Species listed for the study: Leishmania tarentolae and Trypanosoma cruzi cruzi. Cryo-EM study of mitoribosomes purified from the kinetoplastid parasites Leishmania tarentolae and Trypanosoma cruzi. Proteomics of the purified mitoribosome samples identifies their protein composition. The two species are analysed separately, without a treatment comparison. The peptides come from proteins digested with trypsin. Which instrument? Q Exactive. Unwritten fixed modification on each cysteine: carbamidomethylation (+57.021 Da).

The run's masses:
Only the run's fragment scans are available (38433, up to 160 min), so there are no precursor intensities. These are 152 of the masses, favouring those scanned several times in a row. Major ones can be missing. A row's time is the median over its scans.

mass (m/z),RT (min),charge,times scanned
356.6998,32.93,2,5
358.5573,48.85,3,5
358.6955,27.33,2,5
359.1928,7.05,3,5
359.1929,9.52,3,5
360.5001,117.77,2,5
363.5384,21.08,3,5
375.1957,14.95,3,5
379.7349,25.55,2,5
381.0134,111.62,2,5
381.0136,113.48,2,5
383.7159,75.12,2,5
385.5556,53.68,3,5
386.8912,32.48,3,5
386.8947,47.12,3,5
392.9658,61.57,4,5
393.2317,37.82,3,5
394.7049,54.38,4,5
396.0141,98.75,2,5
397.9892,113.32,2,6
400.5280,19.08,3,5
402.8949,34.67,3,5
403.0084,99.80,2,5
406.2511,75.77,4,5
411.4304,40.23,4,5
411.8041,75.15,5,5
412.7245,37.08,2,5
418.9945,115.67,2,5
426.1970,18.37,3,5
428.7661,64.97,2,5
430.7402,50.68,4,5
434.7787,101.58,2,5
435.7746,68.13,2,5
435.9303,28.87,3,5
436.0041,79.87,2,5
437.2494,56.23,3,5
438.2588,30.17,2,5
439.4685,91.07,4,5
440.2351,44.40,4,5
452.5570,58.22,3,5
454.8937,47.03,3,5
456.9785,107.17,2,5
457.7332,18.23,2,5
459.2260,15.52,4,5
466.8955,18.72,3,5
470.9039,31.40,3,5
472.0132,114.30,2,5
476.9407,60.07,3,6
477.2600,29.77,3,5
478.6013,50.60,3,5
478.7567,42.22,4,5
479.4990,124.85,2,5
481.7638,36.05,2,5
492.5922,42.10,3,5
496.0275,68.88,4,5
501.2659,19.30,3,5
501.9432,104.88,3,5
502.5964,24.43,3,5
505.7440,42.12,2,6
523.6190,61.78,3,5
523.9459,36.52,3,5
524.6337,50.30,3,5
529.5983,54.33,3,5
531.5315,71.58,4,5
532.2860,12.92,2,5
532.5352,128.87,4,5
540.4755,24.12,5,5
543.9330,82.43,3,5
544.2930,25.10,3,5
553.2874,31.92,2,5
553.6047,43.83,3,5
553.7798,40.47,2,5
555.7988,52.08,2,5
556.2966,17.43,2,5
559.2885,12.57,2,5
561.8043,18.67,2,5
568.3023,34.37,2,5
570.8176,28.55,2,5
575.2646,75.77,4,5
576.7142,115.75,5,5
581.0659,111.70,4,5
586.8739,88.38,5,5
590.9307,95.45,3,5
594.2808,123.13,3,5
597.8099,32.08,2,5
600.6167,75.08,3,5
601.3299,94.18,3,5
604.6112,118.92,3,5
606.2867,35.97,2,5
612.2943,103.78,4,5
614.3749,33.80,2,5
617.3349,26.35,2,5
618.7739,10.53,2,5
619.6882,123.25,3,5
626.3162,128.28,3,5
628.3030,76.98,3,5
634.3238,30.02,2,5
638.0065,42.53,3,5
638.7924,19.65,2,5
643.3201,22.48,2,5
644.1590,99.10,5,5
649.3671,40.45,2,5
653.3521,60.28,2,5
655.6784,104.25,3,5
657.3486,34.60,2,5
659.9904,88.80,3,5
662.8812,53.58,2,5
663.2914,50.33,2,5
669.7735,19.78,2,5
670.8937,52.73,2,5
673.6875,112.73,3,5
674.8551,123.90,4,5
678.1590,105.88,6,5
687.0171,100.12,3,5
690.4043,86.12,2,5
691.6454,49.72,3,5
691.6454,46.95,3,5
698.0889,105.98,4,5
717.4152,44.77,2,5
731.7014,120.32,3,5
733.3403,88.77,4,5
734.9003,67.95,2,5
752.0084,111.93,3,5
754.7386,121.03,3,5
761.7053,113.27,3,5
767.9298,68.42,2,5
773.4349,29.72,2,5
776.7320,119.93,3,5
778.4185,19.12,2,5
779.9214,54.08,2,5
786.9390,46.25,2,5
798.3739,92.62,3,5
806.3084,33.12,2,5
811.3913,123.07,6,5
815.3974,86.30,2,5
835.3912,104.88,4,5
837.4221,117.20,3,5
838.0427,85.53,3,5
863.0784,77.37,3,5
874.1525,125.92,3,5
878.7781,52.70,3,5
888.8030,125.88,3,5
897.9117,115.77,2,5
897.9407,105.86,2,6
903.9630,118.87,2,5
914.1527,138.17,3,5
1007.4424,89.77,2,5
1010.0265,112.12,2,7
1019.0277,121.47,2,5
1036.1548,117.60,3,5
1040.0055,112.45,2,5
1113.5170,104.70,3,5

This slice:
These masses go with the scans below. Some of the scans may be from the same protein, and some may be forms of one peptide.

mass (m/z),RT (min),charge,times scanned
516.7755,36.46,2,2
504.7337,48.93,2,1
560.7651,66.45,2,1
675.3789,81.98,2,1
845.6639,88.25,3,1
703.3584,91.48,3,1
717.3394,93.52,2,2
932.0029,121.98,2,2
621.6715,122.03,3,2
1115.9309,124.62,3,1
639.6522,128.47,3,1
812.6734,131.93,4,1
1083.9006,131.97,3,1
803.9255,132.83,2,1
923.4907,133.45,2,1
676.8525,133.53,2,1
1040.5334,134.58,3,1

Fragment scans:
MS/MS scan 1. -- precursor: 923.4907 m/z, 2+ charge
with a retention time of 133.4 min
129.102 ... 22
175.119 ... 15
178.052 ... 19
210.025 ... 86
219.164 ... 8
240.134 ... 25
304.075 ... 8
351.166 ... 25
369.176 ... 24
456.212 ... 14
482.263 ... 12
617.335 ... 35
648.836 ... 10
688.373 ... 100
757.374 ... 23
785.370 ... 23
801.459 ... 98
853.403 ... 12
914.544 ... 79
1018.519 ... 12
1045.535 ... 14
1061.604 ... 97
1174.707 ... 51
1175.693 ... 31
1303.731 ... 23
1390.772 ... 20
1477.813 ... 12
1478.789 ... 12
Top hit: (pyro)-QKESSELFIIASNLQR
Chance of being right: 99%
From: Rhodanese domain-containing protein (C3747_82g66, A0A2V2WKM3, Trypanosoma cruzi)
Assignments:
  175.119 y1+
  617.335 y5+
  688.373 y6+
  801.459 y7+
  914.544 y8+
  1061.604 y9+
  1174.707 y10+
  1303.731 y11+
  1390.772 y12+
  1477.813 y13+
  240.134 b2+
  369.176 b3+
  456.212 b4+
  785.370 b7+
  1045.535 b9+
  351.166 b3-H2O+
  757.374 a7+

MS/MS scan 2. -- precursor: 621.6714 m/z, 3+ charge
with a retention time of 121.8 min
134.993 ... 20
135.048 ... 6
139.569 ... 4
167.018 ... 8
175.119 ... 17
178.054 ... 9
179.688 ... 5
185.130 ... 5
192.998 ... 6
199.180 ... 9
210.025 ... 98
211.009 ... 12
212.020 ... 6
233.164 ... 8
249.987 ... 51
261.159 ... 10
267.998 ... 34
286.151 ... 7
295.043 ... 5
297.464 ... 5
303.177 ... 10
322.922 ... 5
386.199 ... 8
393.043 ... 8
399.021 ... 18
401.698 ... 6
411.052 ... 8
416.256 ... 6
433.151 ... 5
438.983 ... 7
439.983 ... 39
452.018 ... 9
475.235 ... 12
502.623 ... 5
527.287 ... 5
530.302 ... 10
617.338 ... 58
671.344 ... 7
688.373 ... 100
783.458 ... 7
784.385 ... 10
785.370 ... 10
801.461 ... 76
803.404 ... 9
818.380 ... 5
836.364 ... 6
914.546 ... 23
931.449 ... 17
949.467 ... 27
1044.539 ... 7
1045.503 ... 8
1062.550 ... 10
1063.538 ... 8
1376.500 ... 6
Relative to scan 1, this peptide measures about 17.03 Da heavier. The peaks in common include scan 1's y1+, y5+, y6+, y7+ and y8+. Moved by the same mass: scan 1's b3+ to 386.199, b9+ to 1062.550.
Top hit: QKESSELFIIASNLQR
Chance of being right: 99%
From: Rhodanese domain-containing protein (C3747_82g66, A0A2V2WKM3, Trypanosoma cruzi)
Assignments:
  175.119 y1+
  303.177 y2+
  416.256 y3+
  530.302 y4+
  617.338 y5+
  688.373 y6+
  801.461 y7+
  914.546 y8+
  386.199 b3+
  401.698 b7++
  949.467 b8+
  475.235 b8++
  1062.550 b9+
  286.151 y2-NH3+
  671.344 y6-NH3+
  783.458 y7-H2O+
  784.385 b7-H2O+
  785.370 b7-NH3+
  931.449 b8-H2O+
  1044.539 b9-H2O+
  1045.503 b9-NH3+
  185.130 int IA
  233.164 int LF-CO
  261.159 int LF

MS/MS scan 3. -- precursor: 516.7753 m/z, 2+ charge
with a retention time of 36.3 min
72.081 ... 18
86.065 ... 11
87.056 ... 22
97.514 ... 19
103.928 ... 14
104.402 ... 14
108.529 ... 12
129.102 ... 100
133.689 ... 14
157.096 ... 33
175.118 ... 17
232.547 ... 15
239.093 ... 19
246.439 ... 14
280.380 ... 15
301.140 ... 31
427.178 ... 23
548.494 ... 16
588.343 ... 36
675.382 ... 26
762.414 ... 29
Top hit: GVNSSTALQR
Chance of being right: 99%
From: Rhodanese domain-containing protein (C3747_82g66, A0A2V2WKM3, Trypanosoma cruzi)
Assignments:
  175.118 y1+
  588.343 y5+
  157.096 b2+
  129.102 a2+
  72.081 immonium V
  87.056 immonium N

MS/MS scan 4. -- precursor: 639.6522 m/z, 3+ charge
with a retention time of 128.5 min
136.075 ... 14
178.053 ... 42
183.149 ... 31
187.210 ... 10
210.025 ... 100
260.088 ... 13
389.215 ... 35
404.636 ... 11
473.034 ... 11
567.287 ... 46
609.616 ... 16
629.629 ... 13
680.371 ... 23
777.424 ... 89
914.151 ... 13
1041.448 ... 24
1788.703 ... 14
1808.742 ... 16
Top hit: YGPSYITSGDVPLSTFGR
Chance of being right: 60%
From: Rhodanese domain-containing protein (C3747_82g66, A0A2V2WKM3, Trypanosoma cruzi), if the peptide is right
Assignments:
  567.287 y5+
  680.371 y6+
  777.424 y7+
  389.215 y7++
  1041.448 b10+
  260.088 int SGD
  136.075 immonium Y

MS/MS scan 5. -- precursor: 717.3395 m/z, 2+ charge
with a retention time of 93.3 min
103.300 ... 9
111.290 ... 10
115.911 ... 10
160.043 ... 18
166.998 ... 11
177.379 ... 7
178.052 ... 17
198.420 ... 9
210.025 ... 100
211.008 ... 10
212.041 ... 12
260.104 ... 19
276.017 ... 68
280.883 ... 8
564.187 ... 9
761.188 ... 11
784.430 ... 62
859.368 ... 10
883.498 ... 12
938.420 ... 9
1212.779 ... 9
Top hit: VCMCVPSGPLASR
Chance of being right: 90%
From: Uncharacterized protein (ECC02_010400, A0A7J6XSI1, Trypanosoma cruzi)
Assignments:
  784.430 y8+
  883.498 y9+
  260.104 b2+

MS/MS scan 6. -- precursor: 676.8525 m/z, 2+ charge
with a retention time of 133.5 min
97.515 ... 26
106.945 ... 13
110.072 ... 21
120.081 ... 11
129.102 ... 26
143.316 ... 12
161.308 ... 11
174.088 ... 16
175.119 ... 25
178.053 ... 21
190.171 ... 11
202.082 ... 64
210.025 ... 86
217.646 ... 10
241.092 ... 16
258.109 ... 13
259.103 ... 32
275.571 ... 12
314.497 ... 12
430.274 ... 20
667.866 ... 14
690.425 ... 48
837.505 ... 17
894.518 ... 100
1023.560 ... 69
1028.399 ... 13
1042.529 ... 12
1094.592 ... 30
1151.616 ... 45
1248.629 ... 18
Top hit: NSGAEGFFLAALR
Chance of being right: 99%
From: SAM-dependent MTase RsmB/NOP-type domain-containing protein (ECC02_001482, A0A7J6YEW3, Trypanosoma cruzi)
Assignments:
  175.119 y1+
  430.274 y4+
  690.425 y6+
  837.505 y7+
  894.518 y8+
  1023.560 y9+
  1094.592 y10+
  1151.616 y11+
  202.082 b2+
  259.103 b3+
  241.092 b3-H2O+
  174.088 a2+
  258.109 int GAE
  120.081 immonium F

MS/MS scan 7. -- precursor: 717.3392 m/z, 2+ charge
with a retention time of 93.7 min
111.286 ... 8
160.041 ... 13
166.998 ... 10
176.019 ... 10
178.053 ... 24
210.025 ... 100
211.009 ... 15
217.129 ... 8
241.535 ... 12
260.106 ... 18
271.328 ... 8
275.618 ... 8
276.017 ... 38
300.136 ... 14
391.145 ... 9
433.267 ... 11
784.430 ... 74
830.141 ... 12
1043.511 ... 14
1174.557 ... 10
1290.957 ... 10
Top hit: VCMCVPSGPLASR
Chance of being right: 90%
From: Uncharacterized protein (ECC02_010400, A0A7J6XSI1, Trypanosoma cruzi)
Assignments:
  784.430 y8+
  1174.557 y11+
  260.106 b2+
  391.145 b3+

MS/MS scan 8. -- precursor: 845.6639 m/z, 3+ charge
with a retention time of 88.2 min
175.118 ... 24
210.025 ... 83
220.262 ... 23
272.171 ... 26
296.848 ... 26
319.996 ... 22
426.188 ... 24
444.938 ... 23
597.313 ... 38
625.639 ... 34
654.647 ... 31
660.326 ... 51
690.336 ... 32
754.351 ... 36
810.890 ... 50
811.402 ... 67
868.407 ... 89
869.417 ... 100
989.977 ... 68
Top hit: unidentified

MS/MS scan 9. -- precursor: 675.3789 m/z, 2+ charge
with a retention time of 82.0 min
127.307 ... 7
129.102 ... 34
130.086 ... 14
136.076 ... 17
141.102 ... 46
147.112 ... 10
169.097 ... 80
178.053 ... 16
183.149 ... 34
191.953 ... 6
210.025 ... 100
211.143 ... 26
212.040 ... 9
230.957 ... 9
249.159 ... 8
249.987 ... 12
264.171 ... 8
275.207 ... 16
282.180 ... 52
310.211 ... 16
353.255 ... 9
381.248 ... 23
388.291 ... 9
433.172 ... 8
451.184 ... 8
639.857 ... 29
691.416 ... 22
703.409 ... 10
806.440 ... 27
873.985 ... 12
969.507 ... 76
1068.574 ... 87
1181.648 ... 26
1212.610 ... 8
Top hit: APIVYDATMLKK
Chance of being right: 99%
From: Rhodanese domain-containing protein (C3747_82g66, A0A2V2WKM3, Trypanosoma cruzi)
Assignments:
  147.112 y1+
  275.207 y2+
  388.291 y3+
  691.416 y6+
  806.440 y7+
  969.507 y8+
  1068.574 y9+
  1181.648 y10+
  639.857 y11++
  169.097 b2+
  282.180 b3+
  381.248 b4+
  129.102 y1-H2O+
  130.086 y1-NH3+
  264.171 b3-H2O+
  141.102 a2+
  353.255 a4+
  183.149 int PI-CO
  211.143 int PI
  310.211 int PIV
  451.184 int YDAT
  136.076 immonium Y

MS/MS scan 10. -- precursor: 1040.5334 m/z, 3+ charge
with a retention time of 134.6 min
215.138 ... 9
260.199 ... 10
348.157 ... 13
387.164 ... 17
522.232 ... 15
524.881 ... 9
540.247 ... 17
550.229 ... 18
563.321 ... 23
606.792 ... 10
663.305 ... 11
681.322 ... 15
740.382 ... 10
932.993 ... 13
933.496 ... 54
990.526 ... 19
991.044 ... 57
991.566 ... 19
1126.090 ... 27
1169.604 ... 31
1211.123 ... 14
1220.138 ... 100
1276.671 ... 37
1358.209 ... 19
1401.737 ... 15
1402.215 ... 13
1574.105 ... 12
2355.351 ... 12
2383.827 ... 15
Top hit: YGPSYITSGDVPLSTFGRAPIVYDATMLK
Chance of being right: 90%
From: Rhodanese domain-containing protein (C3747_82g66, A0A2V2WKM3, Trypanosoma cruzi)
Assignments:
  260.199 y2+
  563.321 y5+
  990.526 y18++
  1126.090 y21++
  1169.604 y22++
  1220.138 y23++
  1276.671 y24++
  1358.209 y25++
  1401.737 y26++
  681.322 b6+
  932.993 y17-H2O++
  933.496 y17-NH3++
  1211.123 y23-H2O++
  387.164 b4-H2O+
  550.229 b5-H2O+
  663.305 b6-H2O+
  215.138 int IT
  348.157 int PSY

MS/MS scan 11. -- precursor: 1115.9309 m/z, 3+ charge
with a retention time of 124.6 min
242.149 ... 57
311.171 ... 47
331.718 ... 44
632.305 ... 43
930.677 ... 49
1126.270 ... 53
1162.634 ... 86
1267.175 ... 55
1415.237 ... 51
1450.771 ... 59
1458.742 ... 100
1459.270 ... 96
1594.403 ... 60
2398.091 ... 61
Top hit: LQSVSPSIAVTQIQGQTFPAQPIASGGVRYDK picked at isotope +2
Chance of being right: 60%
From: SAM-dependent MTase RsmB/NOP-type domain-containing protein (ECC02_001482, A0A7J6YEW3, Trypanosoma cruzi), if the peptide is right
Assignments:
  1162.634 y11+
  1458.742 y14+
  1415.237 y27++
  242.149 b2+
  311.171 b3-H2O+

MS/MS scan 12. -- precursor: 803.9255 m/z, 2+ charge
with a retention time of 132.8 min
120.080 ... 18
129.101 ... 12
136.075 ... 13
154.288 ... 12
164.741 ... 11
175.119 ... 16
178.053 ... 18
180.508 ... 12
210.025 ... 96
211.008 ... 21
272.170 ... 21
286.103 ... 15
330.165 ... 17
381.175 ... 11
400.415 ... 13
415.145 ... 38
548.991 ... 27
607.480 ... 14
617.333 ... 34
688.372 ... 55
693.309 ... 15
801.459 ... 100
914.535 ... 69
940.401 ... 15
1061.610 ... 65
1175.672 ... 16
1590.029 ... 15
Relative to scan 2, this peptide measures about 256.16 Da lighter. Shared peaks include that scan's y1+, y5+, y6+, y7+ and y8+. Moved by the same mass: scan 2's b8+ to 693.309 (b6+ here).
Top hit: ESSELFIIASNLQR
Chance of being right: 90%
From: Rhodanese domain-containing protein (C3747_82g66, A0A2V2WKM3, Trypanosoma cruzi)
Assignments:
  175.119 y1+
  617.333 y5+
  688.372 y6+
  801.459 y7+
  914.535 y8+
  1061.610 y9+
  693.309 b6+
  286.103 b3-H2O+
  415.145 b4-H2O+
  330.165 int SEL
  120.080 immonium F

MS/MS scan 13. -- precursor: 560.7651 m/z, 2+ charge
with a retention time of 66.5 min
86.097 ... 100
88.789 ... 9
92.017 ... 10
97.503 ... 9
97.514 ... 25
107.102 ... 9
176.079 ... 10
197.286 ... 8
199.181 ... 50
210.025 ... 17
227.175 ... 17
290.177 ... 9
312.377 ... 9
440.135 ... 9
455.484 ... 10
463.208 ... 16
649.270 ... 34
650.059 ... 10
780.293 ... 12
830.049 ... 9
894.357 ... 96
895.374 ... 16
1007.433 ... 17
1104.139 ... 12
Top hit: LLGGMGEAGCR
Chance of being right: 90%
From: SAM-dependent MTase RsmB/NOP-type domain-containing protein (ECC02_001482, A0A7J6YEW3, Trypanosoma cruzi)
Assignments:
  463.208 y4+
  649.270 y6+
  894.357 y9+
  1007.433 y10+
  227.175 b2+
  199.181 a2+
  86.097 immonium L/I

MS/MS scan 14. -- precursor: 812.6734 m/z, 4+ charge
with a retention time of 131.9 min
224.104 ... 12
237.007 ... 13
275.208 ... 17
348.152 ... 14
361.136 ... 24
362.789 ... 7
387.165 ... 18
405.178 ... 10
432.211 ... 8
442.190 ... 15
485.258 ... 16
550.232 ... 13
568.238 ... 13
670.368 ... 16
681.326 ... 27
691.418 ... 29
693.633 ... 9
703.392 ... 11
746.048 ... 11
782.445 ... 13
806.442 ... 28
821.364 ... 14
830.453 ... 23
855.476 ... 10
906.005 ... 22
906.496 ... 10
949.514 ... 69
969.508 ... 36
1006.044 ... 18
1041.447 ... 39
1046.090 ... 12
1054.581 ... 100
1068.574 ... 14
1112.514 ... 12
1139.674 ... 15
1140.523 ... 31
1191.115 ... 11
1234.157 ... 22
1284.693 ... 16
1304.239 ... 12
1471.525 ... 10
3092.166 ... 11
Relative to scan 10, this peptide measures about 128.09 Da heavier. The peaks in common include that scan's b6+. Shifted by that mass, divided by the ion's charge: scan 10's y5+ to 691.418 (y6+ here), y18++ to 1054.581 (y19++ here).
Top hit: YGPSYITSGDVPLSTFGRAPIVYDATMLKK
Chance of being right: 90%
From: Rhodanese domain-containing protein (C3747_82g66, A0A2V2WKM3, Trypanosoma cruzi)
Assignments:
  275.208 y2+
  691.418 y6+
  806.442 y7+
  969.508 y8+
  485.258 y8++
  1068.574 y9+
  855.476 y15++
  906.005 y16++
  949.514 y17++
  1054.581 y19++
  703.392 y19+++
  405.178 b4+
  568.238 b5+
  681.326 b6+
  1041.447 b10+
  1140.523 b11+
  387.165 b4-H2O+
  550.232 b5-H2O+
  361.136 int TSGD

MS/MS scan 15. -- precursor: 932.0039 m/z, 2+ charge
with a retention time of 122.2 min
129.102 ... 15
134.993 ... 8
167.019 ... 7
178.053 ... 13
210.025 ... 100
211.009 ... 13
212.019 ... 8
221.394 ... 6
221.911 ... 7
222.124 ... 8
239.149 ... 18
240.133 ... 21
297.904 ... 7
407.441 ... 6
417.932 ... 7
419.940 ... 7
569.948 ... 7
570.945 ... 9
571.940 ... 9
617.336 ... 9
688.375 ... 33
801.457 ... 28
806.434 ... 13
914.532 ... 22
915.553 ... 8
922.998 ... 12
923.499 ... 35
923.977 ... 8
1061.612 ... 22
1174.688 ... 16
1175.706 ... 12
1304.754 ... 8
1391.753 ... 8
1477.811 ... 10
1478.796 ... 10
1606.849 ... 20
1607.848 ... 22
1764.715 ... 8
The same neutral mass as scan 2, at another charge and at about the same time. Recurring here: that scan's y5+, y6+, y7+ and y8+.
Top hit: QKESSELFIIASNLQR
Chance of being right: 99%
From: Rhodanese domain-containing protein (C3747_82g66, A0A2V2WKM3, Trypanosoma cruzi)
Assignments:
  617.336 y5+
  688.375 y6+
  801.457 y7+
  914.532 y8+
  1061.612 y9+
  1174.688 y10+
  1477.811 y13+
  1606.849 y14+
  239.149 b2-H2O+
  240.133 b2-NH3+
  922.998 precursor-H2O++
  923.499 precursor-NH3++
  1607.848 y14+ iso1

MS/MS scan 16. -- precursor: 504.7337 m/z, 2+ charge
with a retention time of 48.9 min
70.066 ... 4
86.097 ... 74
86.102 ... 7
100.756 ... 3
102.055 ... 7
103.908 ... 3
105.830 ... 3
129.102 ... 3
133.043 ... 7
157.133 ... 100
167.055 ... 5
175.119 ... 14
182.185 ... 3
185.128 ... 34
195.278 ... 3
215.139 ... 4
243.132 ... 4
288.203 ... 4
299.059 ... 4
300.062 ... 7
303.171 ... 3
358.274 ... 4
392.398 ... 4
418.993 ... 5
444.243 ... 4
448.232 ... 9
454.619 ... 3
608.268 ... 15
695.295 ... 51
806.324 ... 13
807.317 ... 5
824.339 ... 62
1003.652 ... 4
Top hit: ALESCCLR
Chance of being right: 99%
From: SAM-dependent MTase RsmB/NOP-type domain-containing protein (ECC02_001482, A0A7J6YEW3, Trypanosoma cruzi)
Assignments:
  175.119 y1+
  288.203 y2+
  448.232 y3+
  608.268 y4+
  695.295 y5+
  824.339 y6+
  185.128 b2+
  806.324 y6-H2O+
  807.317 y6-NH3+
  157.133 a2+
  215.139 int LE-CO
  243.132 int LE
  86.097 immonium L/I
  102.055 immonium E
  133.043 immonium C(cam)

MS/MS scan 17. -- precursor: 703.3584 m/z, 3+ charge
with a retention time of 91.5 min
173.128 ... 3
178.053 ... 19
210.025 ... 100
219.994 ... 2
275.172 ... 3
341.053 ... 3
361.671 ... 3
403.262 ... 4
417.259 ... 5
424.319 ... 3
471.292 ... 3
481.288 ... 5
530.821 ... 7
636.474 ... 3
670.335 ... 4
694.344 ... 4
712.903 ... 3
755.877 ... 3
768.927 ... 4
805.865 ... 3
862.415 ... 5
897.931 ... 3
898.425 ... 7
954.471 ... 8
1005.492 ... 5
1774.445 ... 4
Top hit: VTLALCRNEKNDGDLFSR
Chance of being right: 90%
From: Uncharacterized protein (ECC02_010400, A0A7J6XSI1, Trypanosoma cruzi)
Assignments:
  694.344 y6+
  805.865 y13++
  862.415 y14++
  897.931 y15++
  954.471 y16++
  670.335 y17+++
  173.128 a2+

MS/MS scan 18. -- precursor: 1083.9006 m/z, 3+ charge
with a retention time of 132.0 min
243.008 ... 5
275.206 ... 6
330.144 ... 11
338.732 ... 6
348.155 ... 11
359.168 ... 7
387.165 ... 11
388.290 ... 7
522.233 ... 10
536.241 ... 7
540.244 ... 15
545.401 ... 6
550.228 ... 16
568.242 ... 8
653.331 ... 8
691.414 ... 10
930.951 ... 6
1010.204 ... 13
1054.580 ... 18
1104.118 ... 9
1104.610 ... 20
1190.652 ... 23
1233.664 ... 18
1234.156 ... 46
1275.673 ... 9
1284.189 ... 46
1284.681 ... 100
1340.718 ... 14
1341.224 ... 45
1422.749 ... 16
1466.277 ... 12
Top hit: YGPSYITSGDVPLSTFGRAPIVYDATMLKK picked at isotope +2
Chance of being right: 90%
From: Rhodanese domain-containing protein (C3747_82g66, A0A2V2WKM3, Trypanosoma cruzi)
Assignments:
  275.206 y2+
  388.290 y3+
  691.414 y6+
  1054.580 y19++
  1104.118 y20++
  1233.664 y23++
  1284.189 y24++
  1340.718 y25++
  568.242 b5+
  1275.673 y24-NH3++
  387.165 b4-H2O+
  550.228 b5-H2O+
  540.244 a5+
  330.144 int PSY-H2O
  348.155 int PSY
  1234.156 y23++ iso1
  1284.681 y24++ iso1
  1341.224 y25++ iso1

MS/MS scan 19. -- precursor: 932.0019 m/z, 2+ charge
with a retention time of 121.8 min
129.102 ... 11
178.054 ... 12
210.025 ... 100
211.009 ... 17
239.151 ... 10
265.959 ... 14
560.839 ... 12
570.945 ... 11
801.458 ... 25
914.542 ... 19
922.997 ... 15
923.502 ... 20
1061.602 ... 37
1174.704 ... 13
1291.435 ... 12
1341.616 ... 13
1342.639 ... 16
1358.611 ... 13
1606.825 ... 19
The same precursor as scan 15 and at about the same time. Shared peaks include that scan's y7+, y8+, y9+, y10+ and y14+.
Top hit: QKESSELFIIASNLQR
Chance of being right: 90%
From: Rhodanese domain-containing protein (C3747_82g66, A0A2V2WKM3, Trypanosoma cruzi)
Assignments:
  801.458 y7+
  914.542 y8+
  1061.602 y9+
  1174.704 y10+
  1606.825 y14+
  239.151 b2-H2O+
  922.997 precursor-H2O++
  923.502 precursor-NH3++

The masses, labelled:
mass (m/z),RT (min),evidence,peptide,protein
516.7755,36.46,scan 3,GVNSSTALQR,Rhodanese domain-containing protein (A0A2V2WKM3)
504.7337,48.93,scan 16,ALESCCLR,SAM-dependent MTase RsmB/NOP-type domain-containing protein (A0A7J6YEW3)
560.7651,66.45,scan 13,LLGGMGEAGCR,SAM-dependent MTase RsmB/NOP-type domain-containing protein (A0A7J6YEW3)
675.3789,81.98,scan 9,APIVYDATMLKK,Rhodanese domain-containing protein (A0A2V2WKM3)
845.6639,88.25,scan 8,not assigned,-
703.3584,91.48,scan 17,VTLALCRNEKNDGDLFSR,Uncharacterized protein (A0A7J6XSI1)
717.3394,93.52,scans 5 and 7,VCMCVPSGPLASR,Uncharacterized protein (A0A7J6XSI1)
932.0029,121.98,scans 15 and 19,QKESSELFIIASNLQR,Rhodanese domain-containing protein (A0A2V2WKM3)
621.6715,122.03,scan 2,QKESSELFIIASNLQR,Rhodanese domain-containing protein (A0A2V2WKM3)
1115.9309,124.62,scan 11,LQSVSPSIAVTQIQGQTFPAQPIASGGVRYDK picked at isotope +2 (uncertain),"SAM-dependent MTase RsmB/NOP-type domain-containing protein (A0A7J6YEW3), if the peptide is right"
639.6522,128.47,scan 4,YGPSYITSGDVPLSTFGR (uncertain),"Rhodanese domain-containing protein (A0A2V2WKM3), if the peptide is right"
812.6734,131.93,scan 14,YGPSYITSGDVPLSTFGRAPIVYDATMLKK,Rhodanese domain-containing protein (A0A2V2WKM3)
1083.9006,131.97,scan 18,YGPSYITSGDVPLSTFGRAPIVYDATMLKK picked at isotope +2,Rhodanese domain-containing protein (A0A2V2WKM3)
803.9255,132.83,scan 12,ESSELFIIASNLQR,Rhodanese domain-containing protein (A0A2V2WKM3)
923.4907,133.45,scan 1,(pyro)-QKESSELFIIASNLQR,Rhodanese domain-containing protein (A0A2V2WKM3)
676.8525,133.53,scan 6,NSGAEGFFLAALR,SAM-dependent MTase RsmB/NOP-type domain-containing protein (A0A7J6YEW3)
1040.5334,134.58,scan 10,YGPSYITSGDVPLSTFGRAPIVYDATMLK,Rhodanese domain-containing protein (A0A2V2WKM3)

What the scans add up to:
- Scans 1, 2, 3, 9, 10, 12, 14, 15, 18 and 19: 6 peptides of Rhodanese domain-containing protein (C3747_82g66, A0A2V2WKM3, Trypanosoma cruzi). These scans cover residues 19-48 and 95-120 of its 156 residues. Scan 4 may belong here too.
- Scans 5, 7 and 17: 2 peptides of Uncharacterized protein (ECC02_010400, A0A7J6XSI1, Trypanosoma cruzi). These scans cover residues 125-137 and 238-255 of its 334 residues.
- Scans 6, 13 and 16: 3 peptides of SAM-dependent MTase RsmB/NOP-type domain-containing protein (ECC02_001482, A0A7J6YEW3, Trypanosoma cruzi). These scans cover residues 133-143, 542-549 and 555-567 of its 949 residues. Scan 11 may belong here too.